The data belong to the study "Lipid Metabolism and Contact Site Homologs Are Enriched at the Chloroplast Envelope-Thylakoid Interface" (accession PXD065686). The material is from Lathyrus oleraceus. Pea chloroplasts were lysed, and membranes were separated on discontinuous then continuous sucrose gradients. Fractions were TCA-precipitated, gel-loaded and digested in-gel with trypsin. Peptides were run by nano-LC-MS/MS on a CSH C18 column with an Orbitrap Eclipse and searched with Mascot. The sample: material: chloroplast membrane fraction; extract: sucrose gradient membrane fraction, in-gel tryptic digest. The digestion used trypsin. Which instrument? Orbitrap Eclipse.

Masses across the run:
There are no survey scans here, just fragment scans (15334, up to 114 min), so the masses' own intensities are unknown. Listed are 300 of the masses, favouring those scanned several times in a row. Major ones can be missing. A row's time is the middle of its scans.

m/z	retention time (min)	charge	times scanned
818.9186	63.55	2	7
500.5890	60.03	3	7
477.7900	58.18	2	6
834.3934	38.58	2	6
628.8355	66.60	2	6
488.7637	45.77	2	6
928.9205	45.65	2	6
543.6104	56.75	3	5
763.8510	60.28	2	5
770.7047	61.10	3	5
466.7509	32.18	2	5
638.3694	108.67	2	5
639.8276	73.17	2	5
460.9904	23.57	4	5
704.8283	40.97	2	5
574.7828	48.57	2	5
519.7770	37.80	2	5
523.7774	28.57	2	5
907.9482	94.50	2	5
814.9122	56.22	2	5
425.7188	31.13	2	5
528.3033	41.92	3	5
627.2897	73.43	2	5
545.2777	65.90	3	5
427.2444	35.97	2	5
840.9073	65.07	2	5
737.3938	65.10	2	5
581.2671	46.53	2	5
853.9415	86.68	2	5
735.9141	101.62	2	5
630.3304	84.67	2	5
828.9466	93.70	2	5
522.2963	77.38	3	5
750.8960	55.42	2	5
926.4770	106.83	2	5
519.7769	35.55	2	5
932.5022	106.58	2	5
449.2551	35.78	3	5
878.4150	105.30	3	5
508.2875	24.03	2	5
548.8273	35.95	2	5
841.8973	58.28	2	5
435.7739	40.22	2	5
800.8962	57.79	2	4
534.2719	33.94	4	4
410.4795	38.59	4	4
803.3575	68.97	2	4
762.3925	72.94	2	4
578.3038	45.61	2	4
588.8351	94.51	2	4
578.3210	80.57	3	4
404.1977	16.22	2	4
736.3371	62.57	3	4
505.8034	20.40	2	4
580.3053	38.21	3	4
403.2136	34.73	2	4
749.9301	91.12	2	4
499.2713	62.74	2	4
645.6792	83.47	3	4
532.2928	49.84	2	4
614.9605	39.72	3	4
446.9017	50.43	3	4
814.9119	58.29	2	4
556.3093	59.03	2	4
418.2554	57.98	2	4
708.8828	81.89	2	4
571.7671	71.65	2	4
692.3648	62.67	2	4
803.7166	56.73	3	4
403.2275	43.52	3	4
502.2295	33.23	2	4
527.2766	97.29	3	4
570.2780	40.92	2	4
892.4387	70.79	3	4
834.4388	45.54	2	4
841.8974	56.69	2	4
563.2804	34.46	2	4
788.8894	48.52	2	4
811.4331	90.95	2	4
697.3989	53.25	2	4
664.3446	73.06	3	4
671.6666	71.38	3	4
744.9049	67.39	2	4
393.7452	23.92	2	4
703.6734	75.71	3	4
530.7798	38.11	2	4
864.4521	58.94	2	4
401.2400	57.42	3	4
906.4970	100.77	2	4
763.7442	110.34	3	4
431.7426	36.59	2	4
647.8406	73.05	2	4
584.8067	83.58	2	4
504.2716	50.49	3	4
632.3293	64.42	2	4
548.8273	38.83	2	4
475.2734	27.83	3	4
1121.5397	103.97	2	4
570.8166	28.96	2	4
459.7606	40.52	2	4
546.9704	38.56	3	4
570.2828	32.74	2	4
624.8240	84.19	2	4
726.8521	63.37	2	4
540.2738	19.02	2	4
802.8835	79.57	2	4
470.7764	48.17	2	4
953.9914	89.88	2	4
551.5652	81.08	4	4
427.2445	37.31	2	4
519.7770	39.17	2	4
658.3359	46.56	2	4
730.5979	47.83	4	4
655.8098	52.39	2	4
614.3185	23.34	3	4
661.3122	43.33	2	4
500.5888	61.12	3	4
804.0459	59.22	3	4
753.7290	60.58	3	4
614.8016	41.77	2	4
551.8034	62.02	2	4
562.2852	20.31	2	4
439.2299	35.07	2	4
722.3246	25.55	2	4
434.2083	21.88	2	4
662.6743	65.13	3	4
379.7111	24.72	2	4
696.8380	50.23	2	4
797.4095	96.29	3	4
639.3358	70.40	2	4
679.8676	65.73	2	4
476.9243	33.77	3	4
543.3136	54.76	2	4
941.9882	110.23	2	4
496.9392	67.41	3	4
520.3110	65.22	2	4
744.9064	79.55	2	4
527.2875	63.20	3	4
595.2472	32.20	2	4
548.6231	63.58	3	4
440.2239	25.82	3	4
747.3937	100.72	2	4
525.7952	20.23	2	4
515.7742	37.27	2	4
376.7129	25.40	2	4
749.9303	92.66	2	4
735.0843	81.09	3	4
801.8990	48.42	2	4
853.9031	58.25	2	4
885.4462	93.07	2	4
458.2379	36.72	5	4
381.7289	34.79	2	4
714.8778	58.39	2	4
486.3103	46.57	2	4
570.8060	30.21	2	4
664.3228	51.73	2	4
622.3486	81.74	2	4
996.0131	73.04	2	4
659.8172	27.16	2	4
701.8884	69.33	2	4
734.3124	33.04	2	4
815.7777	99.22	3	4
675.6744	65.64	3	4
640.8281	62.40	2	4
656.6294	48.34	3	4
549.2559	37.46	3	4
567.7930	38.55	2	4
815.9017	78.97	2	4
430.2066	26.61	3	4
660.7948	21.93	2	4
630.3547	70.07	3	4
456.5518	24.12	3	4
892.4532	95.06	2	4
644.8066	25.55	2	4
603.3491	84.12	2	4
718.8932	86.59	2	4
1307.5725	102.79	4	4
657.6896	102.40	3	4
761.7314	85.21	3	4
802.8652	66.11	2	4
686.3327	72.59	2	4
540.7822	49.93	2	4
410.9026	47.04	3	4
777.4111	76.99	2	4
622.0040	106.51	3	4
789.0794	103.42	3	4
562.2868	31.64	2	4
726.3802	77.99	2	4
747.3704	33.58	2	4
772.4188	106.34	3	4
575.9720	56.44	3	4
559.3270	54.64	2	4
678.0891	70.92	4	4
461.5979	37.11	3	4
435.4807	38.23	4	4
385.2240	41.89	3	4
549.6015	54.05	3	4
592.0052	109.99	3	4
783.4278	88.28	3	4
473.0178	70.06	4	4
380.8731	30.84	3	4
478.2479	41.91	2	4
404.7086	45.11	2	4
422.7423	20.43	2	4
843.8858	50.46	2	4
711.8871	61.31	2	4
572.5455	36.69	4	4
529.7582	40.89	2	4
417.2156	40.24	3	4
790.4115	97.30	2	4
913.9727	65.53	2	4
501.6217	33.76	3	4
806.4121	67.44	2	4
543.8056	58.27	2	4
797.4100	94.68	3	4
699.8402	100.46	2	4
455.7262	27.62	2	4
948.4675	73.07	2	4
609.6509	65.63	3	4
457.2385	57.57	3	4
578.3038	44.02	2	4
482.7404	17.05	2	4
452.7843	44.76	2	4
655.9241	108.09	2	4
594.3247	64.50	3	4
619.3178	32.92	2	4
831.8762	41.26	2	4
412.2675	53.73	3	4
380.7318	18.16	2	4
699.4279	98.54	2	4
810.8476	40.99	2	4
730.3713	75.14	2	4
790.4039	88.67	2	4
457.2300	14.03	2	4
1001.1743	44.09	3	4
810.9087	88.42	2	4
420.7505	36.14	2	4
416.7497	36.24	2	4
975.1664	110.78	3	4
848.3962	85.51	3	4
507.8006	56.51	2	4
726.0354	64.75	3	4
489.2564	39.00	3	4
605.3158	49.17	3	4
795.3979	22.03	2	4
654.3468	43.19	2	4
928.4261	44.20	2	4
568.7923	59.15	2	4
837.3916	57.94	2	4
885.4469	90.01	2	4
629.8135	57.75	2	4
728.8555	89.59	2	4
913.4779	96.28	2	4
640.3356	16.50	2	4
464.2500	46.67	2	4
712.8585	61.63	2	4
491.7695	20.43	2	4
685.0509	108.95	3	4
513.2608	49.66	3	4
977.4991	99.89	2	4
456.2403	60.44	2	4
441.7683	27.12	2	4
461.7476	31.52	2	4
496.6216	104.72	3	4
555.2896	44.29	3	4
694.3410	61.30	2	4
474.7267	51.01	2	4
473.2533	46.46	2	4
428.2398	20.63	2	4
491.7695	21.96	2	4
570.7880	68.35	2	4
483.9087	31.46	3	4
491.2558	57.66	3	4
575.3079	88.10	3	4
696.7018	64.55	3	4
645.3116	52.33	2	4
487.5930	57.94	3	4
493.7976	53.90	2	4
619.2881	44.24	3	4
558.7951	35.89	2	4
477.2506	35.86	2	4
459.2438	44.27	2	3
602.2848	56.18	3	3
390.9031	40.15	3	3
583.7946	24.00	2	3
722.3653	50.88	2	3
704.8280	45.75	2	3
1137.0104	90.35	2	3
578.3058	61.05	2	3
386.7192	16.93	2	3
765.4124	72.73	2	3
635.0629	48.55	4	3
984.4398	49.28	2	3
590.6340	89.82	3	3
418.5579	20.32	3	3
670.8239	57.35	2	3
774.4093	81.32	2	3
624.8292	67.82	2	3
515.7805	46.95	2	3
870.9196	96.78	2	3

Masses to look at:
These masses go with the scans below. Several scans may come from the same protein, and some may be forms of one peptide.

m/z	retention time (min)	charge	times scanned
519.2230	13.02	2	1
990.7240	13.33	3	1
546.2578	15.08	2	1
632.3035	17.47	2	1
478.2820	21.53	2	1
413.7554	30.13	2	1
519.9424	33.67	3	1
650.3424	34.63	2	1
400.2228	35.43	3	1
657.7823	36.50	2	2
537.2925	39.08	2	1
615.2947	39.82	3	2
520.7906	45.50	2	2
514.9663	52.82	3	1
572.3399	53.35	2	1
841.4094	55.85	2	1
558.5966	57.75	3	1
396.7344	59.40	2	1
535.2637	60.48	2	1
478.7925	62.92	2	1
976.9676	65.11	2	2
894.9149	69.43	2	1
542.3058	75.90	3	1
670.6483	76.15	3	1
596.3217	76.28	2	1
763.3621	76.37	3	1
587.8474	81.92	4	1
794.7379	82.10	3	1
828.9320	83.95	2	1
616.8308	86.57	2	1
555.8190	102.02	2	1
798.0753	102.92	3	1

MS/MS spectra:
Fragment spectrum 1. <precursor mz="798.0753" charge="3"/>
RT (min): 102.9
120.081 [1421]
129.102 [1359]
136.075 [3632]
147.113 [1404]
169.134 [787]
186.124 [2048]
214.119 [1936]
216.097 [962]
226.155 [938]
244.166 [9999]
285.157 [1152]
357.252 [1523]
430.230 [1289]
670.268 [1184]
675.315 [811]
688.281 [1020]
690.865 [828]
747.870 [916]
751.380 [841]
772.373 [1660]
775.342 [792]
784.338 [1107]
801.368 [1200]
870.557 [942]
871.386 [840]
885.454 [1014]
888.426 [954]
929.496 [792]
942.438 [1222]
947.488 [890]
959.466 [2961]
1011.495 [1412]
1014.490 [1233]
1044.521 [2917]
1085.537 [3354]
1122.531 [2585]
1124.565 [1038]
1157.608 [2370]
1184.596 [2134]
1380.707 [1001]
Call: NVAAGM[Oxidation]TGGLAYILDEDNTLIPK [99%]
From: glutamate synthase (ferredoxin) (KIW84_032656, A0A9D4XTP6)
Matched peaks: 147.113 = y1+, 244.166 = y2+, 357.252 = y3+, 929.496 = y8+, 1044.521 = y9+, 1157.608 = y10+, 214.119 = b2+, 285.157 = b3+, 775.342 = b9+, 888.426 = b10+, 959.466 = b11+, 1122.531 = b12+, 129.102 = y1-H2O+, 226.155 = y2-H2O+, 942.438 = b11-NH3+, 186.124 = a2+, 216.097 = internal NT, 136.075 = Y immonium

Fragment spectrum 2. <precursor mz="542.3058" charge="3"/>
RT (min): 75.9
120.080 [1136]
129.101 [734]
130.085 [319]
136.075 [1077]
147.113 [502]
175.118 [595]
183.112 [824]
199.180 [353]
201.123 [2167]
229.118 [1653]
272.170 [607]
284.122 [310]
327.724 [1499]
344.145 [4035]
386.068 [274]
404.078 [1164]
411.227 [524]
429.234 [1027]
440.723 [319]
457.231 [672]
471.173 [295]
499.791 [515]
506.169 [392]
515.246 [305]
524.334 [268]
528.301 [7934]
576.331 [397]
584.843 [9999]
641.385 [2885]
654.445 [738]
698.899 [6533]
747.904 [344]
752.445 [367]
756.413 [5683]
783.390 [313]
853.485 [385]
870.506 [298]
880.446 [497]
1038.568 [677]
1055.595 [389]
Call: LDDIIGQTDLLRPR [99%]
From: glutamate synthase (ferredoxin) (KIW84_032656, A0A9D4XTP6)
Matched peaks: 175.118 = y1+, 272.170 = y2+, 654.445 = y5+, 327.724 = y5++, 499.791 = y8++, 1055.595 = y9+, 528.301 = y9++, 584.843 = y10++, 641.385 = y11++, 698.899 = y12++, 756.413 = y13++, 229.118 = b2+, 344.145 = b3+, 457.231 = b4+, 524.334 = y4-NH3+, 752.445 = y6-NH3+, 853.485 = y7-NH3+, 1038.568 = y9-NH3+, 576.331 = y10-NH3++, 747.904 = y13-NH3++, 201.123 = a2+, 429.234 = a4+

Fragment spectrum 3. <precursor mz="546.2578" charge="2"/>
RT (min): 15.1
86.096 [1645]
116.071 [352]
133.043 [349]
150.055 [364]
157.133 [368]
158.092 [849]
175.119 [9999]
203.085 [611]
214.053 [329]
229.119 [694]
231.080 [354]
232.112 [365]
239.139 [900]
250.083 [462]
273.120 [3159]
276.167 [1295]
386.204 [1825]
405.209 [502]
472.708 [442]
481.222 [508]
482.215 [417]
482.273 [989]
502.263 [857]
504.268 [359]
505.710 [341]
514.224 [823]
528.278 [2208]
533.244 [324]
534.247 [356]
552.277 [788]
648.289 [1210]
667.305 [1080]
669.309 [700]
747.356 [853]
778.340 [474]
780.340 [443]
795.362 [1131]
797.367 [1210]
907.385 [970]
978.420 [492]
Call: IAC[Carbamidomethyl]VNC[Carbamidomethyl]QAR [99%]
From: Uncharacterized protein (KIW84_011662, A0A9D5BFJ3)
Matched peaks: 175.119 = y1+, 534.247 = y4+, 648.289 = y5+, 747.356 = y6+, 907.385 = y7+, 978.420 = y8+, 158.092 = y1-NH3+, 157.133 = a2+, 86.096 = L/I immonium, 133.043 = C(cam) immonium

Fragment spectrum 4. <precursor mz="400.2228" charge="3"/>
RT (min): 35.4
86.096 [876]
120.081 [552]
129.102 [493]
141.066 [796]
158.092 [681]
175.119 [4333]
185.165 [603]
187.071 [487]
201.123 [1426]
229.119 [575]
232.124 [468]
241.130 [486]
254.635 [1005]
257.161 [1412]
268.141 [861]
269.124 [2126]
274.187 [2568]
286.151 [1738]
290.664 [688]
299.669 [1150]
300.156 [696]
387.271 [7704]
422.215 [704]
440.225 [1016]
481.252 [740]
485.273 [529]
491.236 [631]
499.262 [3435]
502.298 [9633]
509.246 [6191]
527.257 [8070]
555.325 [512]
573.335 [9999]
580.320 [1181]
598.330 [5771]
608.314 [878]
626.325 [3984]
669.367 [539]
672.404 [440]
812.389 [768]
Call: ERPGSVADLVR [99%]
From: Sister chromatid cohesion protein 1 (KIW84_050274, A0A9D4WI47)
Matched peaks: 175.119 = y1+, 274.187 = y2+, 387.271 = y3+, 502.298 = y4+, 573.335 = y5+, 672.404 = y6+, 286.151 = b2+, 440.225 = b4+, 527.257 = b5+, 626.325 = b6+, 812.389 = b8+, 158.092 = y1-NH3+, 257.161 = y2-NH3+, 485.273 = y4-NH3+, 555.325 = y5-H2O+, 268.141 = b2-H2O+, 269.124 = b2-NH3+, 422.215 = b4-H2O+, 509.246 = b5-H2O+, 608.314 = b6-H2O+, 499.262 = a5+, 598.330 = a6+, 187.071 = internal AD, 201.123 = internal DL-CO, 229.119 = internal DL, 300.156 = internal ADL, 86.096 = L/I immonium

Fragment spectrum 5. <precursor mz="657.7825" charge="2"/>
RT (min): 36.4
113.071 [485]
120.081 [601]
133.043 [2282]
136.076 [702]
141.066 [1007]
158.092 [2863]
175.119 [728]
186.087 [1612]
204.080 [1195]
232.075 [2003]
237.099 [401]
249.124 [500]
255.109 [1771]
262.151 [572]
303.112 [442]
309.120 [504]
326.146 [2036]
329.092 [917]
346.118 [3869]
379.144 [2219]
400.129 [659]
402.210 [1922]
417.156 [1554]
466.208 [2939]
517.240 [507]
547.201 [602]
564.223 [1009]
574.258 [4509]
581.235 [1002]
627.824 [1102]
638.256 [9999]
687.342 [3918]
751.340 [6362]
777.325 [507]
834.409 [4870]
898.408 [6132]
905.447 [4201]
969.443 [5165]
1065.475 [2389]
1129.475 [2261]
Call: NAC[Carbamidomethyl]AFLGDGM[Oxidation]SR [99%]
From: 7-hydroxymethyl chlorophyll a reductase, chloroplastic (KIW84_063495, A0A9D4W8Y7)
Matched peaks: 175.119 = y1+, 262.151 = y2+, 466.208 = y4+, 581.235 = y5+, 638.256 = y6+, 751.340 = y7+, 898.408 = y8+, 969.443 = y9+, 1129.475 = y10+, 186.087 = b2+, 346.118 = b3+, 417.156 = b4+, 564.223 = b5+, 402.210 = y4-CH4SO+, 517.240 = y5-CH4SO+, 574.258 = y6-CH4SO+, 687.342 = y7-CH4SO+, 834.409 = y8-CH4SO+, 905.447 = y9-CH4SO+, 1065.475 = y10-CH4SO+, 329.092 = b3-NH3+, 400.129 = b4-NH3+, 547.201 = b5-NH3+, 158.092 = a2+, 204.080 = internal AC[Carbamidomethyl]-CO, 232.075 = internal AC[Carbamidomethyl], 303.112 = internal AC[Carbamidomethyl]A, 379.144 = internal C[Carbamidomethyl]AF, 120.081 = F immonium, 133.043 = C(cam) immonium

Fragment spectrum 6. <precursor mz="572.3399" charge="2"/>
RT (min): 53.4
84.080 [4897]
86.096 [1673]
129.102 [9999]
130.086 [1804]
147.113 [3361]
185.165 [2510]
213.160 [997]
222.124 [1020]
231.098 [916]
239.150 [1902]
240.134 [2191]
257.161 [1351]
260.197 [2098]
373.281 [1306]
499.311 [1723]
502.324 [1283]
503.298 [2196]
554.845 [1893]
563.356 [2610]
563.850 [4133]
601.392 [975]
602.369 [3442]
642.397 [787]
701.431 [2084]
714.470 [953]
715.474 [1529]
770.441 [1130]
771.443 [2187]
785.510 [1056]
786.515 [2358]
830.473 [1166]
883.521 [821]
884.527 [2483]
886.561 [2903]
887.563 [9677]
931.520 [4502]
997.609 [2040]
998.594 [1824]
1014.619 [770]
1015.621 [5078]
Call: LVTEVVGGTIR [99%]
From: 16S rRNA (cytosine(967)-C(5))-methyltransferase (KIW84_020182, A0A9D4Y5N2)
Matched peaks: 503.298 = y5+, 701.431 = y7+, 830.473 = y8+, 931.520 = y9+, 213.160 = b2+, 185.165 = a2+, 86.096 = L/I immonium

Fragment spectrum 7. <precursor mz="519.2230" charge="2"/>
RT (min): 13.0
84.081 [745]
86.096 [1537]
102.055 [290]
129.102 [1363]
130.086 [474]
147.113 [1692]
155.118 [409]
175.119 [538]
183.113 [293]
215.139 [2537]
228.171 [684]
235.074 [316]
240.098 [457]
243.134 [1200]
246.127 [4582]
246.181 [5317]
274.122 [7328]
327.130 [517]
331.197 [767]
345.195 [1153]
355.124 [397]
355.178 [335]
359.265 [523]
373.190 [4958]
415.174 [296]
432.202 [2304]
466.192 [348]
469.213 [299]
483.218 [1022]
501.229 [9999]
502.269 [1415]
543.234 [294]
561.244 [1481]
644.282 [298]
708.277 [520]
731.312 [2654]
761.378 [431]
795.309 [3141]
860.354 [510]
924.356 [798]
Call: LESM[Oxidation]EPC[Carbamidomethyl]R [99%]
From: Cysteine synthase (KIW84_032860, A0A9D5B2F3)
Matched peaks: 175.119 = y1+, 432.202 = y3+, 561.244 = y4+, 708.277 = y5+, 795.309 = y6+, 924.356 = y7+, 243.134 = b2+, 415.174 = y3-NH3+, 543.234 = y4-H2O+, 644.282 = y5-CH4SO+, 731.312 = y6-CH4SO+, 860.354 = y7-CH4SO+, 215.139 = a2+, 86.096 = L/I immonium, 102.055 = E immonium

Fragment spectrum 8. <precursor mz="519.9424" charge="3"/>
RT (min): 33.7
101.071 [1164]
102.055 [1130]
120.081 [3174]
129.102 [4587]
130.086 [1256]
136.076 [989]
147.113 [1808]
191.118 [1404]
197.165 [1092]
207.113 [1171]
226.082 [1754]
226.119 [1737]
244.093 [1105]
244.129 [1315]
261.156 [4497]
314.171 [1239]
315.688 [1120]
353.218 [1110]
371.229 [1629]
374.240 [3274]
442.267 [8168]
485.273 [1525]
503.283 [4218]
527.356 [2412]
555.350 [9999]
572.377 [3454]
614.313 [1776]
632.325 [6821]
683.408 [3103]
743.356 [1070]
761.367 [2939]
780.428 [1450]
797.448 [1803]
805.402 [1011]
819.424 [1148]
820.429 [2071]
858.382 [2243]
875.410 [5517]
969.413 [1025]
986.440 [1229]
Call: KLEALQNEEELNK [99%]
From: Sister chromatid cohesion protein 1 (KIW84_050274, A0A9D4WI47)
Matched peaks: 147.113 = y1+, 261.156 = y2+, 374.240 = y3+, 503.283 = y4+, 632.325 = y5+, 761.367 = y6+, 875.410 = y7+, 371.229 = b3+, 442.267 = b4+, 555.350 = b5+, 683.408 = b6+, 797.448 = b7+, 129.102 = y1-H2O+, 130.086 = y1-NH3+, 244.129 = y2-NH3+, 485.273 = y4-H2O+, 614.313 = y5-H2O+, 743.356 = y6-H2O+, 858.382 = y7-NH3+, 986.440 = y8-NH3+, 353.218 = b3-H2O+, 780.428 = b7-NH3+, 527.356 = a5+, 226.082 = internal NE-H2O, 244.093 = internal NE, 314.171 = internal LEA, 101.071 = Q immonium, 102.055 = E immonium

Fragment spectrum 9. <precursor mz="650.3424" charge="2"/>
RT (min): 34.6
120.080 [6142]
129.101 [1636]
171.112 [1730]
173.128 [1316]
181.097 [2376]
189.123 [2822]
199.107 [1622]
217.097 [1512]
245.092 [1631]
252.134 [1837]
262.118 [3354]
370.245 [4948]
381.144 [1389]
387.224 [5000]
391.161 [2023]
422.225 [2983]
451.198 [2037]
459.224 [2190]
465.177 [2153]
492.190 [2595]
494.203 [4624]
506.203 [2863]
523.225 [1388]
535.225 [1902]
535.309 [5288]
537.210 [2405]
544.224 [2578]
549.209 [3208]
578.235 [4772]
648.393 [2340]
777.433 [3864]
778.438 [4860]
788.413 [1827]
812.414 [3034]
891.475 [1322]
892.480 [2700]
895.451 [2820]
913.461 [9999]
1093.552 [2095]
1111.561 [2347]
Call: KQLPSEETPTAV [90%]
From: ATP-dependent Clp protease proteolytic subunit (KIW84_033205, A0A9D5AZM9)
Matched peaks: 189.123 = y2+, 387.224 = y4+, 370.245 = b3+, 812.414 = b7+, 913.461 = b8+, 1111.561 = b10+, 171.112 = y2-H2O+, 895.451 = b8-H2O+, 1093.552 = b10-H2O+, 544.224 = internal PSEET

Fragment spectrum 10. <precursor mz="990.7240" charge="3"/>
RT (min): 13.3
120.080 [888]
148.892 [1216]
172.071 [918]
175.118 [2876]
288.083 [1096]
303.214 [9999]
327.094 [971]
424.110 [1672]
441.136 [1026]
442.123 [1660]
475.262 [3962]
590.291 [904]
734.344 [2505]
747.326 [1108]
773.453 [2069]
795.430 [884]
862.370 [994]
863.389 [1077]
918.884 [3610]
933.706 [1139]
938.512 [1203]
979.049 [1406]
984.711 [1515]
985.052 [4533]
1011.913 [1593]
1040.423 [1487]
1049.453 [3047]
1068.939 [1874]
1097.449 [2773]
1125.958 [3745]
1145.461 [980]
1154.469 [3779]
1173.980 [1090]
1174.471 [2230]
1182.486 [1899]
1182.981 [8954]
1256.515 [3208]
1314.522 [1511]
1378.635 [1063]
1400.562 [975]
Call: GNGDDFGGGGGGGEGGGGDDSNKGEEGSN[Deamidated]GDKR [99%]
From: Protein FATTY ACID EXPORT 2, chloroplastic (KIW84_040727, A0A9D5AQ56)
Matched peaks: 175.118 = y1+, 303.214 = y2+, 475.262 = y4+, 590.291 = y5+, 734.344 = y7+, 863.389 = y8+, 1049.453 = y10+, 1378.635 = y13+, 747.326 = y14++, 918.884 = y19++, 1011.913 = y21++, 1040.423 = y22++, 1068.939 = y23++, 1097.449 = y24++, 1125.958 = y25++, 1154.469 = y26++, 1182.981 = y27++, 1256.515 = y28++, 933.706 = y31+++, 172.071 = b2+, 1145.461 = y26-H2O++, 1173.980 = y27-H2O++, 1174.471 = y27-NH3++, 327.094 = b4-NH3+, 441.136 = b5-H2O+, 442.123 = b5-NH3+, 984.711 = parent-H2O+++, 985.052 = parent-NH3+++, 288.083 = internal GDD, 120.080 = F immonium

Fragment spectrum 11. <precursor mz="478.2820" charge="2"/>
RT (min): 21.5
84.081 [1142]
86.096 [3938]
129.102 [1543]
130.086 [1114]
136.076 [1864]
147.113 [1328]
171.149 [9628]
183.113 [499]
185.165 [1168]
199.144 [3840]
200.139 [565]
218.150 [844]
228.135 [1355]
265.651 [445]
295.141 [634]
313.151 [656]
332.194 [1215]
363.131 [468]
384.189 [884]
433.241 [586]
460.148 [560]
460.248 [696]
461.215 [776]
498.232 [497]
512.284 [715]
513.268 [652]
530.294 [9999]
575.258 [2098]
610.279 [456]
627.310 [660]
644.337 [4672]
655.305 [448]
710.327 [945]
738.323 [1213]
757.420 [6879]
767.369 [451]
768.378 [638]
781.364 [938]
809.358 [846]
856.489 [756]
Call: VVINPTNAK [99%]
From: Sister chromatid cohesion protein 1 (KIW84_050274, A0A9D4WI47)
Matched peaks: 147.113 = y1+, 218.150 = y2+, 332.194 = y3+, 433.241 = y4+, 530.294 = y5+, 265.651 = y5++, 644.337 = y6+, 757.420 = y7+, 856.489 = y8+, 199.144 = b2+, 129.102 = y1-H2O+, 130.086 = y1-NH3+, 200.139 = y2-H2O+, 512.284 = y5-H2O+, 513.268 = y5-NH3+, 627.310 = y6-NH3+, 171.149 = a2+, 228.135 = internal IN, 295.141 = internal NPT-H2O, 313.151 = internal NPT, 384.189 = internal PTNA, 84.081 = K-NH3 immonium, 86.096 = L/I immonium

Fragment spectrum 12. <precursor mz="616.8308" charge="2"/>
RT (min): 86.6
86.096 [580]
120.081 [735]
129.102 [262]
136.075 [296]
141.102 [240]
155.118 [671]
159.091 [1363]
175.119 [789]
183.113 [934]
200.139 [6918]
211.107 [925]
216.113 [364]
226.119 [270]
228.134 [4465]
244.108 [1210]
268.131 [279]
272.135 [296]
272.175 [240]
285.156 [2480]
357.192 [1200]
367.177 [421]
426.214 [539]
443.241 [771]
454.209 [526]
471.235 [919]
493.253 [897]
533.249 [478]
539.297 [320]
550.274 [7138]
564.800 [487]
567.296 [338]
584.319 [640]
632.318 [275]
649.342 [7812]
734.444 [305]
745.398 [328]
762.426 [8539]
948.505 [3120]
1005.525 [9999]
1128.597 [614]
Call: NLGWLVGGFNR [99%]
From: Rhodanese-like domain-containing protein 10 (KIW84_076704, A0A9D4VZX6)
Matched peaks: 175.119 = y1+, 493.253 = y4+, 550.274 = y5+, 649.342 = y6+, 762.426 = y7+, 948.505 = y8+, 1005.525 = y9+, 228.134 = b2+, 285.156 = b3+, 471.235 = b4+, 584.319 = b5+, 272.135 = y2-NH3+, 533.249 = y5-NH3+, 632.318 = y6-NH3+, 745.398 = y7-NH3+, 211.107 = b2-NH3+, 268.131 = b3-NH3+, 454.209 = b4-NH3+, 567.296 = b5-NH3+, 200.139 = a2+, 443.241 = a4+, 216.113 = internal GW-CO, 244.108 = internal GW, 357.192 = internal LGW, 86.096 = L/I immonium, 120.081 = F immonium, 159.091 = W immonium

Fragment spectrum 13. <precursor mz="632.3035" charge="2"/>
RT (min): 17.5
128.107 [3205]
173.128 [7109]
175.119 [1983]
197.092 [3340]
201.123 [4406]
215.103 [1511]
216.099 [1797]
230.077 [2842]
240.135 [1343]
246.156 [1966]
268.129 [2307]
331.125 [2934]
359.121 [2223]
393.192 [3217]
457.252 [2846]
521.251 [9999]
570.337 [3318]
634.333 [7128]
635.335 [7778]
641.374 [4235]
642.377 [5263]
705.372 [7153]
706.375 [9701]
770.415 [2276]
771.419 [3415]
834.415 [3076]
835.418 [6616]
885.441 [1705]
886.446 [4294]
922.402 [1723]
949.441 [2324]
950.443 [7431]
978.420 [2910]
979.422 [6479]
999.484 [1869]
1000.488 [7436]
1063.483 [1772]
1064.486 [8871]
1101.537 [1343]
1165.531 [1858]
Call: VTNDEAIQM[Oxidation]AR [99%]
From: Cysteine synthase (KIW84_032860, A0A9D5B2F3)
Matched peaks: 175.119 = y1+, 246.156 = y2+, 393.192 = y3+, 521.251 = y4+, 634.333 = y5+, 705.372 = y6+, 834.415 = y7+, 949.441 = y8+, 1063.483 = y9+, 201.123 = b2+, 457.252 = y4-CH4SO+, 570.337 = y5-CH4SO+, 641.374 = y6-CH4SO+, 770.415 = y7-CH4SO+, 885.441 = y8-CH4SO+, 999.484 = y9-CH4SO+, 173.128 = a2+, 331.125 = internal TND, 359.121 = internal NDE

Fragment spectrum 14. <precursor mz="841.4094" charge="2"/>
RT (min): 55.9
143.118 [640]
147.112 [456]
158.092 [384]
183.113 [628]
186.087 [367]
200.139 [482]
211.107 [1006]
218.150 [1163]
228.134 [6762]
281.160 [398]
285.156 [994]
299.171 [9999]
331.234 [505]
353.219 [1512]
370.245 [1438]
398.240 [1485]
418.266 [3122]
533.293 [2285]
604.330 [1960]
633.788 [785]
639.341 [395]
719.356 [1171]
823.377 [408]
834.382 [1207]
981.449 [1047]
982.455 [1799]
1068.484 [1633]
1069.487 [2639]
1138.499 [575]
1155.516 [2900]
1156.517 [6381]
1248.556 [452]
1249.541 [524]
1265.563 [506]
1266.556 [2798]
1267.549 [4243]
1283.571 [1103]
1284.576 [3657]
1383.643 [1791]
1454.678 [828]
Call: unidentified
A peptide near this m/z would explain some peaks: LNAVQSSFDDADSIAK (2+, m/z 840.91): 147.112 = y1+, 218.150 = y2+, 228.134 = b2+, 299.171 = b3+, 331.234 = y3+, 398.240 = b4+, 418.266 = y4+, 533.293 = y5+, 604.330 = y6+, 719.356 = y7+, 834.382 = y8+, 981.449 = y9+, 1068.484 = y10+, 1155.516 = y11+, 1283.571 = y12+

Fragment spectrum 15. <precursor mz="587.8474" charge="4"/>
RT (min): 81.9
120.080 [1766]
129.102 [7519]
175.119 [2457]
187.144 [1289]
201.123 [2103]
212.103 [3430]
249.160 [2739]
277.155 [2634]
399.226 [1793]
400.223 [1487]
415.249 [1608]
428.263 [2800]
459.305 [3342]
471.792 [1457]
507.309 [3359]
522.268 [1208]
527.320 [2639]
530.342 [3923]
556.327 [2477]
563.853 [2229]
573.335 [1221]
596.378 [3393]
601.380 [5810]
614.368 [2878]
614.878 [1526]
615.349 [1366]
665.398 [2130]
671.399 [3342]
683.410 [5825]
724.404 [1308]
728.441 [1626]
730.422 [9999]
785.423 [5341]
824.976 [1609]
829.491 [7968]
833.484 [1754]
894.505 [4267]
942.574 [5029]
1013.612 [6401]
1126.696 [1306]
Call: GVKPTLSPNLNTLALVEAAGVKR [99%]
From: 7-hydroxymethyl chlorophyll a reductase, chloroplastic (KIW84_063495, A0A9D4W8Y7)
Matched peaks: 175.119 = y1+, 459.305 = y4+, 530.342 = y5+, 601.380 = y6+, 730.422 = y7+, 829.491 = y8+, 415.249 = y8++, 942.574 = y9+, 471.792 = y9++, 1013.612 = y10+, 507.309 = y10++, 1126.696 = y11+, 563.853 = y11++, 671.399 = y13++, 833.484 = y16++, 596.378 = b6+, 683.410 = b7+, 894.505 = b9+, 824.976 = y16-NH3++, 665.398 = b7-H2O+, 129.102 = a2+, 201.123 = internal LS, 212.103 = internal PN, 399.226 = internal PTLS, 400.223 = internal NTLA

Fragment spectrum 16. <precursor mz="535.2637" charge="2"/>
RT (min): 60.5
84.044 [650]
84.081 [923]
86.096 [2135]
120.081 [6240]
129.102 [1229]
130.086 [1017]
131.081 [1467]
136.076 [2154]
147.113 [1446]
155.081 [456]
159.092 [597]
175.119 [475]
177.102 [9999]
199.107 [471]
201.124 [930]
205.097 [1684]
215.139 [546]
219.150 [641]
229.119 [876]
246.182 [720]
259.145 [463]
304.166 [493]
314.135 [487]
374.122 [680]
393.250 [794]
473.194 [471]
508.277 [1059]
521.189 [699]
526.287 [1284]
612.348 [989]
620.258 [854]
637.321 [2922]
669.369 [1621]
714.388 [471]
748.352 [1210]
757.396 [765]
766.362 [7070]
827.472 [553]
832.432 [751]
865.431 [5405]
Call: GFVEEDFVK [99%]
From: Serine hydroxymethyltransferase, mitochondrial (P34899)
Matched peaks: 147.113 = y1+, 246.182 = y2+, 393.250 = y3+, 508.277 = y4+, 637.321 = y5+, 766.362 = y6+, 865.431 = y7+, 205.097 = b2+, 304.166 = b3+, 129.102 = y1-H2O+, 130.086 = y1-NH3+, 748.352 = y6-H2O+, 177.102 = a2+, 201.124 = internal VE-CO, 229.119 = internal VE, 374.122 = internal EED, 521.189 = internal EEDF, 84.044 = E-H2O immonium, 84.081 = K-NH3 immonium, 120.081 = F immonium

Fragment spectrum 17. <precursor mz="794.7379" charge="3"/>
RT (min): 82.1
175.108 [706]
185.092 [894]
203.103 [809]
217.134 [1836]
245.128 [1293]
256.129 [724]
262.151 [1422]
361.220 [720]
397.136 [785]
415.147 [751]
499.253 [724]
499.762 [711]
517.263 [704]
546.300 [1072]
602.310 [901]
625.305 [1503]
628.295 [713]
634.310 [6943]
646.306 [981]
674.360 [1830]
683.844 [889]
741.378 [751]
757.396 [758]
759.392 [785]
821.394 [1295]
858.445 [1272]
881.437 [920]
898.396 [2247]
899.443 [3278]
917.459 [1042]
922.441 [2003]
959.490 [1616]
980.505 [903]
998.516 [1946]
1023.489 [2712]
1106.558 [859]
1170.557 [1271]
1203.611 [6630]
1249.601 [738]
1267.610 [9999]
Call: TTASGVELGTVVPFTTM[Oxidation]QNAVSR [99%]
From: Dihydrolipoamide acetyltransferase component of pyruvate dehydrogenase complex (KIW84_065047, A0A9D5A927)
Matched peaks: 262.151 = y2+, 361.220 = y3+, 546.300 = y5+, 674.360 = y6+, 821.394 = y7+, 922.441 = y8+, 1023.489 = y9+, 1170.557 = y10+, 1267.610 = y11+, 634.310 = y11++, 683.844 = y12++, 203.103 = b2+, 517.263 = b6+, 646.306 = b7+, 759.392 = b8+, 917.459 = b10+, 757.396 = y7-CH4SO+, 858.445 = y8-CH4SO+, 959.490 = y9-CH4SO+, 1106.558 = y10-CH4SO+, 1203.611 = y11-CH4SO+, 1249.601 = y11-H2O+, 602.310 = y11-CH4SO++, 625.305 = y11-H2O++, 185.092 = b2-H2O+, 256.129 = b3-H2O+, 499.253 = b6-H2O+, 628.295 = b7-H2O+, 741.378 = b8-H2O+, 899.443 = b10-H2O+, 998.516 = b11-H2O+, 175.108 = a2+, 217.134 = internal PF-CO, 245.128 = internal PF

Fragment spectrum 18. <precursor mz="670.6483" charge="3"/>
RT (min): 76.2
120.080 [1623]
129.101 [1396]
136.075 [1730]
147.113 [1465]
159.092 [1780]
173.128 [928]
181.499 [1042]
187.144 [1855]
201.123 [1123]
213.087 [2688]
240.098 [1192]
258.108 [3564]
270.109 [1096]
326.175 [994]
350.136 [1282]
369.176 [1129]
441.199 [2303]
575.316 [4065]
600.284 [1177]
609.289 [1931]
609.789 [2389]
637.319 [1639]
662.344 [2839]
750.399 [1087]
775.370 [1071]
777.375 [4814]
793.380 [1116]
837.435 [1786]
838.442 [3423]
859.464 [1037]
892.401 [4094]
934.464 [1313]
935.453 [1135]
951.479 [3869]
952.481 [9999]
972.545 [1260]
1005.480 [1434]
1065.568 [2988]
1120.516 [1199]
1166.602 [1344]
Call: ATSFDLSAPDLDN[Deamidated]SGGGGSIK [90%]
From: Protein FATTY ACID EXPORT 2, chloroplastic (KIW84_040727, A0A9D5AQ56)
Matched peaks: 147.113 = y1+, 575.316 = y7+, 662.344 = y8+, 777.375 = y9+, 892.401 = y10+, 1005.480 = y11+, 1120.516 = y12+, 609.289 = y13++, 793.380 = b8+, 129.101 = y1-H2O+, 600.284 = y13-H2O++, 775.370 = b8-H2O+, 350.136 = internal SFD, 441.199 = internal PDLD, 120.080 = F immonium, 609.789 = y13++ iso1

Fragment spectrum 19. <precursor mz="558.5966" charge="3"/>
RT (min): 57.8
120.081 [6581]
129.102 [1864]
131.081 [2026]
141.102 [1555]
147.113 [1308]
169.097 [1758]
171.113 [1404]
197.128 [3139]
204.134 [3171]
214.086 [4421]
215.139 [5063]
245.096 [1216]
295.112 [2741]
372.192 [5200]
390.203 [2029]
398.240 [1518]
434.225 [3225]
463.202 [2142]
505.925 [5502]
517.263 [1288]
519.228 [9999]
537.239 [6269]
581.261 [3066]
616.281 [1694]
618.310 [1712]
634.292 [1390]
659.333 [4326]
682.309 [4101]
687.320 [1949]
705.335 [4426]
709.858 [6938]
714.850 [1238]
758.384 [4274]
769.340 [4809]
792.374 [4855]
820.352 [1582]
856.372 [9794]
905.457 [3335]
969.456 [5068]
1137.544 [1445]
Call: EIFM[Oxidation]PALSSTM[Oxidation]TEGK [99%]
From: Dihydrolipoamide acetyltransferase component of pyruvate dehydrogenase complex (KIW84_065047, A0A9D5A927)
Matched peaks: 147.113 = y1+, 204.134 = y2+, 434.225 = y4+, 581.261 = y5+, 682.309 = y6+, 769.340 = y7+, 856.372 = y8+, 969.456 = y9+, 1137.544 = y11+, 390.203 = b3+, 537.239 = b4+, 634.292 = b5+, 705.335 = b6+, 129.102 = y1-H2O+, 517.263 = y5-CH4SO+, 618.310 = y6-CH4SO+, 792.374 = y8-CH4SO+, 905.457 = y9-CH4SO+, 372.192 = b3-H2O+, 519.228 = b4-H2O+, 616.281 = b5-H2O+, 687.320 = b6-H2O+, 215.139 = a2+, 141.102 = internal PA-CO, 169.097 = internal PA, 245.096 = internal M[Oxidation]P, 295.112 = internal FM[Oxidation], 463.202 = internal FM[Oxidation]PA, 120.081 = F immonium

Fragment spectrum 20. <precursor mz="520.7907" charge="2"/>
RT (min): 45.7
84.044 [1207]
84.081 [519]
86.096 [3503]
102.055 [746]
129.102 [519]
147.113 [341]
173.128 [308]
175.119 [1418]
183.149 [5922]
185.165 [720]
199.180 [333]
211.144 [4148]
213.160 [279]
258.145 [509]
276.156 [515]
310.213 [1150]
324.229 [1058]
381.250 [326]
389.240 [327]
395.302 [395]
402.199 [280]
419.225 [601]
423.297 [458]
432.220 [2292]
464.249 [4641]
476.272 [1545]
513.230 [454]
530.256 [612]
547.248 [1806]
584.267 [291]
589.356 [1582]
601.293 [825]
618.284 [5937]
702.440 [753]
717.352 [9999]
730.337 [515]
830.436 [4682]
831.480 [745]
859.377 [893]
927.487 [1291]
Call: LPIVADAADR [99%]
From: Protein TIC 20 (KIW84_020188, A0A9D4Y6I4)
Matched peaks: 175.119 = y1+, 432.220 = y4+, 547.248 = y5+, 618.284 = y6+, 717.352 = y7+, 830.436 = y8+, 927.487 = y9+, 464.249 = y9++, 211.144 = b2+, 324.229 = b3+, 423.297 = b4+, 183.149 = a2+, 395.302 = a4+, 185.165 = internal IV-CO, 213.160 = internal IV, 310.213 = internal PIV, 381.250 = internal PIVA, 86.096 = L/I immonium
Likely co-fragmented peptide: KSDAQAEEIISIEK (3+, m/z 520.94): 147.113 = y1+, 276.156 = y2+, 389.240 = y3+, 402.199 = b4+, 476.272 = y4+, 530.256 = b5+, 589.356 = y5+, 601.293 = b6+, 702.440 = y6+, 730.337 = b7+, 831.480 = y7+, 859.377 = b8+

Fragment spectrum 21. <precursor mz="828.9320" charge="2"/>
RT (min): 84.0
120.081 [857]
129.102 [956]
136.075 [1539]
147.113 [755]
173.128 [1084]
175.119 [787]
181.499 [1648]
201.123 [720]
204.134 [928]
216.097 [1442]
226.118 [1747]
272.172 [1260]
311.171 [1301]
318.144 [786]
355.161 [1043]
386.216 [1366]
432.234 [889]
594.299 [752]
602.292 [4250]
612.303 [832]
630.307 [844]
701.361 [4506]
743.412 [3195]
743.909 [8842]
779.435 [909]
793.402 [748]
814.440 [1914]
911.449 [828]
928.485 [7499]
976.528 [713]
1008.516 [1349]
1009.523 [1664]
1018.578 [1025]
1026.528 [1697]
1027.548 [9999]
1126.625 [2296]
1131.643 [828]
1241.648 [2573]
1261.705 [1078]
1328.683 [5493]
Call: GASISDVVNLVSENPR [99%]
From: a variant or close relative of mTERF protein (KIW84_014278, A0A9D5BMN8)
Matched peaks: 175.119 = y1+, 272.172 = y2+, 386.216 = y3+, 602.292 = y5+, 701.361 = y6+, 814.440 = y7+, 928.485 = y8+, 1027.548 = y9+, 1126.625 = y10+, 1241.648 = y11+, 1328.683 = y12+, 216.097 = b3+, 630.307 = b7+, 911.449 = y8-NH3+, 1009.523 = y9-H2O+, 311.171 = b4-H2O+, 612.303 = b7-H2O+, 173.128 = internal SI-CO, 201.123 = internal SI

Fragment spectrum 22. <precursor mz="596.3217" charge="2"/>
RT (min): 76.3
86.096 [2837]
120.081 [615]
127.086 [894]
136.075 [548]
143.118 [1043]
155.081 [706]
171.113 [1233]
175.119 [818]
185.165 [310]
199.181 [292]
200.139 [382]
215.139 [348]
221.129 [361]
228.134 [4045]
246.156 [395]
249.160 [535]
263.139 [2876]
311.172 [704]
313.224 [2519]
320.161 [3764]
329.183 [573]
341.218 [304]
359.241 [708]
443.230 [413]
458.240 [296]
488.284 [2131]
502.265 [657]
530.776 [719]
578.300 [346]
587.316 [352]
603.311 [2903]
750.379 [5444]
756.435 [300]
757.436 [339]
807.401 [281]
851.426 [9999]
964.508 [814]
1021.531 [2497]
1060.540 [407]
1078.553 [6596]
Call: IGGLTFDELAR [99%]
From: glutamate synthase (ferredoxin) (KIW84_032656, A0A9D4XTP6)
Matched peaks: 175.119 = y1+, 246.156 = y2+, 359.241 = y3+, 488.284 = y4+, 603.311 = y5+, 750.379 = y6+, 851.426 = y7+, 964.508 = y8+, 1021.531 = y9+, 1078.553 = y10+, 171.113 = b2+, 228.134 = b3+, 341.218 = b4+, 502.265 = y9-H2O++, 1060.540 = y10-H2O+, 530.776 = y10-H2O++, 143.118 = a2+, 200.139 = a3+, 313.224 = a4+, 587.316 = parent-H2O++, 215.139 = internal LT, 329.183 = internal GGLT, 86.096 = L/I immonium, 120.081 = F immonium

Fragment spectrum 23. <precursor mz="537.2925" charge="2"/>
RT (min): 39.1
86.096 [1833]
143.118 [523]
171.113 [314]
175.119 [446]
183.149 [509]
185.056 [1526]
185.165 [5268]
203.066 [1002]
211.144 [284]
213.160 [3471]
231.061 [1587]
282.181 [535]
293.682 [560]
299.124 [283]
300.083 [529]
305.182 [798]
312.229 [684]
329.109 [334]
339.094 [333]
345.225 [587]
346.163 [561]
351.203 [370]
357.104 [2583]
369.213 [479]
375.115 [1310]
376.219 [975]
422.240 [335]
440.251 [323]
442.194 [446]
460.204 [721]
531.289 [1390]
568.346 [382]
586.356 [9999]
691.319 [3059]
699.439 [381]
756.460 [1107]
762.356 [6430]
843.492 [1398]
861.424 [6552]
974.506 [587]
Call: VLVAC[Carbamidomethyl]GEGLR [99%]
From: Rhodanese-like domain-containing protein 10 (KIW84_076704, A0A9D4VZX6)
Matched peaks: 175.119 = y1+, 345.225 = y3+, 531.289 = y5+, 691.319 = y6+, 346.163 = y6++, 762.356 = y7+, 861.424 = y8+, 974.506 = y9+, 213.160 = b2+, 312.229 = b3+, 185.165 = a2+, 143.118 = internal VA-CO, 171.113 = internal VA, 86.096 = L/I immonium

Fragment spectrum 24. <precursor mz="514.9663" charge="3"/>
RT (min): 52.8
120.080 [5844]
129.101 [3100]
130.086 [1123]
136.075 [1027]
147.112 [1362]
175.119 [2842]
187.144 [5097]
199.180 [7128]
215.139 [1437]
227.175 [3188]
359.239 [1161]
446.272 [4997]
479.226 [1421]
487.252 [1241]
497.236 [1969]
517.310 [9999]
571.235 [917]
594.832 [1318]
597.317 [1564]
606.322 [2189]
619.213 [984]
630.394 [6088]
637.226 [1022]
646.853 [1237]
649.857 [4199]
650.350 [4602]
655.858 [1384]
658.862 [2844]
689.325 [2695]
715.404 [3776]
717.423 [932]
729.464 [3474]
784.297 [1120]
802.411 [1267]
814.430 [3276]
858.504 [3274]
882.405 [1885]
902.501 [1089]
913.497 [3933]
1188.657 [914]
Call: ILQSDKEVIASAIR [99%]
From: mTERF protein (KIW84_014278, A0A9D5BMN8)
Matched peaks: 175.119 = y1+, 359.239 = y3+, 446.272 = y4+, 517.310 = y5+, 630.394 = y6+, 729.464 = y7+, 858.504 = y8+, 1188.657 = y11+, 594.832 = y11++, 658.862 = y12++, 715.404 = y13++, 227.175 = b2+, 814.430 = b7+, 913.497 = b8+, 649.857 = y12-H2O++, 650.350 = y12-NH3++, 199.180 = a2+

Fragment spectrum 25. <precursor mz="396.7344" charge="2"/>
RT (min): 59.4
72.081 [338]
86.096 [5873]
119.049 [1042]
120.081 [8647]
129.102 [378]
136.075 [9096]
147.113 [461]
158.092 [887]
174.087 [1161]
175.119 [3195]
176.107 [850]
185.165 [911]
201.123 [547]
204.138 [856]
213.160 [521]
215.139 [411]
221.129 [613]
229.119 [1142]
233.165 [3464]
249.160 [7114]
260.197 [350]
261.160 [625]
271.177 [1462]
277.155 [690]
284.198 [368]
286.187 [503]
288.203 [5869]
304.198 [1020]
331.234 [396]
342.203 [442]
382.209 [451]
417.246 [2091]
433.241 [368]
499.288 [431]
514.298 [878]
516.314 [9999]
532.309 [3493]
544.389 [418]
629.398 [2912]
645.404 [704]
Call: TVALNFK [20%]; LSLAFNK [15%]
Another sequence also explains some of the peaks.
Matched peaks for the first candidate: 147.113 = y1+, 261.160 = y4++, 201.123 = b2+, 499.288 = b5+, 129.102 = y1-H2O+, 277.155 = y2-NH3+, 284.198 = internal VAL, 72.081 = V immonium, 86.096 = L/I immonium, 120.081 = F immonium

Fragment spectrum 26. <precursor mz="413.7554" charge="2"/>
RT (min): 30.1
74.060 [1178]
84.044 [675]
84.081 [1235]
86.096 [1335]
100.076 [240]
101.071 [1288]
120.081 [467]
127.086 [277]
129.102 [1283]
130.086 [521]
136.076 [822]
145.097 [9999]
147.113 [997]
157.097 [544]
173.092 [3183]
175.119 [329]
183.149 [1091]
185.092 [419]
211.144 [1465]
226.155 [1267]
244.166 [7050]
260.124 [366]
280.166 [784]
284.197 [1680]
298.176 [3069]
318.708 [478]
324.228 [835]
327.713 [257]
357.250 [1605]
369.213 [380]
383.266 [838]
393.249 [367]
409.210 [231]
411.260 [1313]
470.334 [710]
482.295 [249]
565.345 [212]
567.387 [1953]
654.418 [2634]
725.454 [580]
Call: TASPLLPK [99%]
From: ATP-dependent Clp protease proteolytic subunit (KIW84_033205, A0A9D5AZM9)
Matched peaks: 147.113 = y1+, 244.166 = y2+, 357.250 = y3+, 470.334 = y4+, 567.387 = y5+, 284.197 = y5++, 654.418 = y6+, 327.713 = y6++, 725.454 = y7+, 173.092 = b2+, 260.124 = b3+, 129.102 = y1-H2O+, 130.086 = y1-NH3+, 226.155 = y2-H2O+, 318.708 = y6-H2O++, 74.060 = a1+, 145.097 = a2+, 157.097 = internal SP-CO, 183.149 = internal PL-CO, 185.092 = internal SP, 211.144 = internal PL, 280.166 = internal SPL-H2O, 298.176 = internal SPL, 324.228 = internal PLL, 369.213 = internal ASPL, 411.260 = internal SPLL, 84.081 = K-NH3 immonium, 86.096 = L/I immonium

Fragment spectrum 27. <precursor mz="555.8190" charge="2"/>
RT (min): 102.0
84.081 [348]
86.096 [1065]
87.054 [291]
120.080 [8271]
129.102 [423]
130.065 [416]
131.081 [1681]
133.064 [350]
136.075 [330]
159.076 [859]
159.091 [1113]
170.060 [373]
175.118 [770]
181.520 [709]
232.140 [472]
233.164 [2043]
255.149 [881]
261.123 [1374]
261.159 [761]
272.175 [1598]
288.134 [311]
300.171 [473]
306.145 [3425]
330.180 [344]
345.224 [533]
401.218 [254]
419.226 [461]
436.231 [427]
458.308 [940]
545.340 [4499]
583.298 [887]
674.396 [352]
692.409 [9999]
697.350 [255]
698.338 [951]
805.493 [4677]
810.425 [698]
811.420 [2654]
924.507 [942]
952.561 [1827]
Call: SAFLFSLLGR [99%]
From: Mitochondrial Rho GTPase (KIW84_061693, A0A9D4W4X0)
Matched peaks: 175.118 = y1+, 232.140 = y2+, 345.224 = y3+, 458.308 = y4+, 545.340 = y5+, 692.409 = y6+, 805.493 = y7+, 952.561 = y8+, 159.076 = b2+, 306.145 = b3+, 419.226 = b4+, 674.396 = y6-H2O+, 288.134 = b3-H2O+, 401.218 = b4-H2O+, 131.081 = a2+, 233.164 = internal FL-CO, 261.159 = internal FL, 86.096 = L/I immonium, 120.080 = F immonium

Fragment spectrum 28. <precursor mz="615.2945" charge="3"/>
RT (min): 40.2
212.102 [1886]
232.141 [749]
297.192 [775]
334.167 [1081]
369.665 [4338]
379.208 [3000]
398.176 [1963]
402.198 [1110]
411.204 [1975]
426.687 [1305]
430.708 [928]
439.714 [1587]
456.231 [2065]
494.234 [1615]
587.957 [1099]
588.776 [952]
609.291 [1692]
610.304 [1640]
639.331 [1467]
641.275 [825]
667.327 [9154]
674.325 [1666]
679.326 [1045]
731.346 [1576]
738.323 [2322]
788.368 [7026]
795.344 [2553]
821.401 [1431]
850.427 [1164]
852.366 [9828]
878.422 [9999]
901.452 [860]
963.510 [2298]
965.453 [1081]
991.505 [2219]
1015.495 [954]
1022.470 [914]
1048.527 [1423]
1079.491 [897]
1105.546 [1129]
Call: no peptide assigned
A peptide near this m/z would explain some peaks: RGQGGPGGPGGLGGPM[Oxidation]DFGR (3+, m/z 614.96): 232.141 = y2+, 379.208 = y3+, 456.231 = b5+, 494.234 = y4+, 610.304 = b7+, 641.275 = y5+, 667.327 = b8+, 738.323 = y6+, 795.344 = y7+, 821.401 = b10+, 852.366 = y8+, 878.422 = b11+, 965.453 = y9+, 991.505 = b12+, 1022.470 = y10+, 1048.527 = b13+, 1079.491 = y11+, 1105.546 = b14+

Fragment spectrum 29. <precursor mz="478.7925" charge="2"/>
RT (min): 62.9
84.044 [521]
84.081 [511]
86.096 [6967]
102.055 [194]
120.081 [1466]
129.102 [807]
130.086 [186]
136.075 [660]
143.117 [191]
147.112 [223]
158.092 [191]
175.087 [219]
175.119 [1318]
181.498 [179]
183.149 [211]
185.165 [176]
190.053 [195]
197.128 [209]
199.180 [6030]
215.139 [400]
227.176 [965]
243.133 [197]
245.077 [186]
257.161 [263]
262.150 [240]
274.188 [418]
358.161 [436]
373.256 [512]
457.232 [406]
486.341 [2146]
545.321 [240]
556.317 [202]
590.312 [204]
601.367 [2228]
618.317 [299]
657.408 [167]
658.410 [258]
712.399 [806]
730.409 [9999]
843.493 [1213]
Call: LIEDLVVR [99%]
From: Serotonin N-acetyltransferase 2 (KIW84_022726, A0A9D5B5N8)
Matched peaks: 175.119 = y1+, 274.188 = y2+, 373.256 = y3+, 486.341 = y4+, 601.367 = y5+, 730.409 = y6+, 843.493 = y7+, 227.176 = b2+, 158.092 = y1-NH3+, 257.161 = y2-NH3+, 712.399 = y6-H2O+, 199.180 = a2+, 215.139 = internal IE-CO, 243.133 = internal IE, 245.077 = internal ED, 358.161 = internal IED, 457.232 = internal EDLV, 84.044 = E-H2O immonium, 86.096 = L/I immonium, 102.055 = E immonium

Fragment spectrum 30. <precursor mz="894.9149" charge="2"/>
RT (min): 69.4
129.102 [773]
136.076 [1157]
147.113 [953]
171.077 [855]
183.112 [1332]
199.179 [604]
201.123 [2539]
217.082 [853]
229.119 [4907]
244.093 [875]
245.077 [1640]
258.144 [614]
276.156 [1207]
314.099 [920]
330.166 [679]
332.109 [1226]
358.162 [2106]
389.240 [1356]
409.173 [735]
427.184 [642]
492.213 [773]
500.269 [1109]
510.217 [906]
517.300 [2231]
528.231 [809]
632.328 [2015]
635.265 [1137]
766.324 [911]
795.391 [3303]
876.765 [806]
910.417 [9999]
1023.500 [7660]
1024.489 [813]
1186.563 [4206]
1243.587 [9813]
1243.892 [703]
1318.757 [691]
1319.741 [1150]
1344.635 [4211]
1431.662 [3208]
Call: LDESTGYIDYDQLEK [99%]
From: Serine hydroxymethyltransferase, mitochondrial (P34899)
Matched peaks: 147.113 = y1+, 276.156 = y2+, 389.240 = y3+, 517.300 = y4+, 632.328 = y5+, 795.391 = y6+, 910.417 = y7+, 1023.500 = y8+, 1186.563 = y9+, 1243.587 = y10+, 1344.635 = y11+, 1431.662 = y12+, 229.119 = b2+, 358.162 = b3+, 766.324 = b7+, 129.102 = y1-H2O+, 258.144 = y2-H2O+, 500.269 = y4-NH3+, 427.184 = b4-H2O+, 528.231 = b5-H2O+, 201.123 = a2+, 330.166 = a3+, 217.082 = internal ES, 244.093 = internal DQ, 245.077 = internal DE, 314.099 = internal DES-H2O, 332.109 = internal DES, 409.173 = internal STGY, 136.076 = Y immonium

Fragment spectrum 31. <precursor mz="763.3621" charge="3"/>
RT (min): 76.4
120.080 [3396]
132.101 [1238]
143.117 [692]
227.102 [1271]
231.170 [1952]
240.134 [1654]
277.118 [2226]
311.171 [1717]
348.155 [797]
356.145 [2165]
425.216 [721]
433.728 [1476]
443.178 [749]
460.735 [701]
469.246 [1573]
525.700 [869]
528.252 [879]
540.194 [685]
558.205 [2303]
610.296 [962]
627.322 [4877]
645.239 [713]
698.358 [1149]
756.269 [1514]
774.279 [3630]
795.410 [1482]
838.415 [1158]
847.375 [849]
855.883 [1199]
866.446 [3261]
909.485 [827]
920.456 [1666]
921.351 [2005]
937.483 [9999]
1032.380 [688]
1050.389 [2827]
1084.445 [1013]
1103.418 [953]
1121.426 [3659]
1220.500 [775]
Call: GNNNKVPAAAPEESDSEFEAVI [90%]
From: Uncharacterized protein (KIW84_040770, A0A9D5AKI6)
Matched peaks: 132.101 = y1+, 231.170 = y2+, 528.252 = b5+, 627.322 = b6+, 795.410 = b8+, 866.446 = b9+, 433.728 = b9++, 937.483 = b10+, 469.246 = b10++, 855.883 = b17++, 610.296 = b6-NH3+, 425.216 = b9-NH3++, 920.456 = b10-NH3+, 460.735 = b10-NH3++, 847.375 = b17-NH3++, 909.485 = a10+, 227.102 = internal PE, 240.134 = internal PAA, 277.118 = internal EF, 311.171 = internal PAAA, 348.155 = internal FEA, 356.145 = internal PEE, 443.178 = internal PEES, 558.205 = internal PEESD, 645.239 = internal PEESDS, 120.080 = F immonium

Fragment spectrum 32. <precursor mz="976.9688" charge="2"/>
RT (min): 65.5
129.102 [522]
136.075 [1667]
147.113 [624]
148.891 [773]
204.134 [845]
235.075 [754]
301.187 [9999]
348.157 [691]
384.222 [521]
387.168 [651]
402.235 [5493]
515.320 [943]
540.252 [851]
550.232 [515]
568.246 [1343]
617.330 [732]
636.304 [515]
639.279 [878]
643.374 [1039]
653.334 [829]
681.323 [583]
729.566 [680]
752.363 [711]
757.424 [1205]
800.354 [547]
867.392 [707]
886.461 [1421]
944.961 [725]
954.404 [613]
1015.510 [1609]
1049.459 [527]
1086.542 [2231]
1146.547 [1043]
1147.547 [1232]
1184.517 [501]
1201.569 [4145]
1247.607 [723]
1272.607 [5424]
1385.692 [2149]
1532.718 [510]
Call: IGYSM[Oxidation]LADAEENGAITPGK [99%]
From: Cysteine synthase (KIW84_032860, A0A9D5B2F3)
Matched peaks: 147.113 = y1+, 204.134 = y2+, 301.187 = y3+, 402.235 = y4+, 515.320 = y5+, 643.374 = y7+, 757.424 = y8+, 886.461 = y9+, 1015.510 = y10+, 1086.542 = y11+, 1201.569 = y12+, 1272.607 = y13+, 1385.692 = y14+, 1532.718 = y15+, 568.246 = b5+, 681.323 = b6+, 752.363 = b7+, 867.392 = b8+, 129.102 = y1-H2O+, 384.222 = y4-H2O+, 550.232 = b5-H2O+, 617.330 = b6-CH4SO+, 1049.459 = b10-H2O+, 540.252 = a5+, 653.334 = a6+, 235.075 = internal SM[Oxidation], 348.157 = internal SM[Oxidation]L, 136.075 = Y immonium

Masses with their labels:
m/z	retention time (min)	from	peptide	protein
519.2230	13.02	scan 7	LESM[Oxidation]EPC[Carbamidomethyl]R	Cysteine synthase (A0A9D5B2F3)
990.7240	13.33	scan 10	GNGDDFGGGGGGGEGGGGDDSNKGEEGSN[Deamidated]GDKR	Protein FATTY ACID EXPORT 2, chloroplastic (A0A9D5AQ56)
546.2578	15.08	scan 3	IAC[Carbamidomethyl]VNC[Carbamidomethyl]QAR	Uncharacterized protein (A0A9D5BFJ3)
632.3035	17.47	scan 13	VTNDEAIQM[Oxidation]AR	Cysteine synthase (A0A9D5B2F3)
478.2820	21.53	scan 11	VVINPTNAK	Sister chromatid cohesion protein 1 (A0A9D4WI47)
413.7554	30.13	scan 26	TASPLLPK	ATP-dependent Clp protease proteolytic subunit (A0A9D5AZM9)
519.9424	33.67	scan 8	KLEALQNEEELNK	Sister chromatid cohesion protein 1 (A0A9D4WI47)
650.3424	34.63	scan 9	KQLPSEETPTAV	ATP-dependent Clp protease proteolytic subunit (A0A9D5AZM9)
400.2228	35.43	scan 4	ERPGSVADLVR	Sister chromatid cohesion protein 1 (A0A9D4WI47)
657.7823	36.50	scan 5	NAC[Carbamidomethyl]AFLGDGM[Oxidation]SR	7-hydroxymethyl chlorophyll a reductase, chloroplastic (A0A9D4W8Y7)
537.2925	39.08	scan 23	VLVAC[Carbamidomethyl]GEGLR	Rhodanese-like domain-containing protein 10 (A0A9D4VZX6)
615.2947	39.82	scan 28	unlabelled	-
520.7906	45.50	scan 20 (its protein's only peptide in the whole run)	LPIVADAADR	Protein TIC 20 (A0A9D4Y6I4) (rests on one peptide)
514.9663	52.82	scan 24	ILQSDKEVIASAIR	mTERF protein (A0A9D5BMN8)
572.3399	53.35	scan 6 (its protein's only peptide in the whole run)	LVTEVVGGTIR	16S rRNA (cytosine(967)-C(5))-methyltransferase (A0A9D4Y5N2) (rests on one peptide)
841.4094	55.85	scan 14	unlabelled	-
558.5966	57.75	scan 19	EIFM[Oxidation]PALSSTM[Oxidation]TEGK	Dihydrolipoamide acetyltransferase component of pyruvate dehydrogenase complex (A0A9D5A927)
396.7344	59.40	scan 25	TVALNFK (only a guess)	-
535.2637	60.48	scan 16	GFVEEDFVK	Serine hydroxymethyltransferase, mitochondrial (P34899)
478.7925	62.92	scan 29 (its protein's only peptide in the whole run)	LIEDLVVR	Serotonin N-acetyltransferase 2 (A0A9D5B5N8) (rests on one peptide)
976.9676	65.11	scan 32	IGYSM[Oxidation]LADAEENGAITPGK	Cysteine synthase (A0A9D5B2F3)
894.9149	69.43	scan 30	LDESTGYIDYDQLEK	Serine hydroxymethyltransferase, mitochondrial (P34899)
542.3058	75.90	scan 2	LDDIIGQTDLLRPR	glutamate synthase (ferredoxin) (A0A9D4XTP6)
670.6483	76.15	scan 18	ATSFDLSAPDLDN[Deamidated]SGGGGSIK	Protein FATTY ACID EXPORT 2, chloroplastic (A0A9D5AQ56)
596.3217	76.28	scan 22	IGGLTFDELAR	glutamate synthase (ferredoxin) (A0A9D4XTP6)
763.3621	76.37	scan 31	GNNNKVPAAAPEESDSEFEAVI	Uncharacterized protein (A0A9D5AKI6)
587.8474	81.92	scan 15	GVKPTLSPNLNTLALVEAAGVKR	7-hydroxymethyl chlorophyll a reductase, chloroplastic (A0A9D4W8Y7)
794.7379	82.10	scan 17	TTASGVELGTVVPFTTM[Oxidation]QNAVSR	Dihydrolipoamide acetyltransferase component of pyruvate dehydrogenase complex (A0A9D5A927)
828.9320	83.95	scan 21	GASISDVVNLVSENPR	a variant or close relative of mTERF protein (A0A9D5BMN8)
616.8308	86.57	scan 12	NLGWLVGGFNR	Rhodanese-like domain-containing protein 10 (A0A9D4VZX6)
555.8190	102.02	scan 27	SAFLFSLLGR	Mitochondrial Rho GTPase (A0A9D4W4X0)
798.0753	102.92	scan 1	NVAAGM[Oxidation]TGGLAYILDEDNTLIPK	glutamate synthase (ferredoxin) (A0A9D4XTP6)

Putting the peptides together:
- Scans 1, 2 and 22: 3 peptides of glutamate synthase (ferredoxin) (KIW84_032656, A0A9D4XTP6). These scans cover residues 857-867, 1287-1300 and 1513-1535 of its 1616 residues.
- Scans 4, 8 and 11: 3 peptides of Sister chromatid cohesion protein 1 (KIW84_050274, A0A9D4WI47). These scans cover residues 108-118 and 252-273 of its 325 residues.
- Scans 5 and 15: 2 peptides of 7-hydroxymethyl chlorophyll a reductase, chloroplastic (KIW84_063495, A0A9D4W8Y7). These scans cover residues 66-77 and 169-191 of its 450 residues.
- Scans 7, 13 and 32: 3 peptides of Cysteine synthase (KIW84_032860, A0A9D5B2F3). These scans cover residues 104-111, 117-135 and 304-314 of its 376 residues.
- Scans 9 and 26: 2 peptides of ATP-dependent Clp protease proteolytic subunit (KIW84_033205, A0A9D5AZM9). These scans cover residues 66-73 and 285-296 of its 296 residues.
- Scans 10 and 18: 2 peptides of Protein FATTY ACID EXPORT 2, chloroplastic (KIW84_040727, A0A9D5AQ56). These scans cover residues 61-114 of its 225 residues.
- Scans 12 and 23: 2 peptides of Rhodanese-like domain-containing protein 10 (KIW84_076704, A0A9D4VZX6). These scans cover residues 146-155 and 170-180 of its 219 residues.
- Scans 16 and 30: 2 peptides of Serine hydroxymethyltransferase, mitochondrial (P34899). These scans cover residues 204-218 and 441-449 of its 518 residues.
- Scans 17 and 19: 2 peptides of Dihydrolipoamide acetyltransferase component of pyruvate dehydrogenase complex (KIW84_065047, A0A9D5A927). These scans cover residues 41-55 and 237-259 of its 466 residues.
- Scans 21 and 24: 2 peptides of mTERF protein (KIW84_014278, A0A9D5BMN8) or of its close relatives.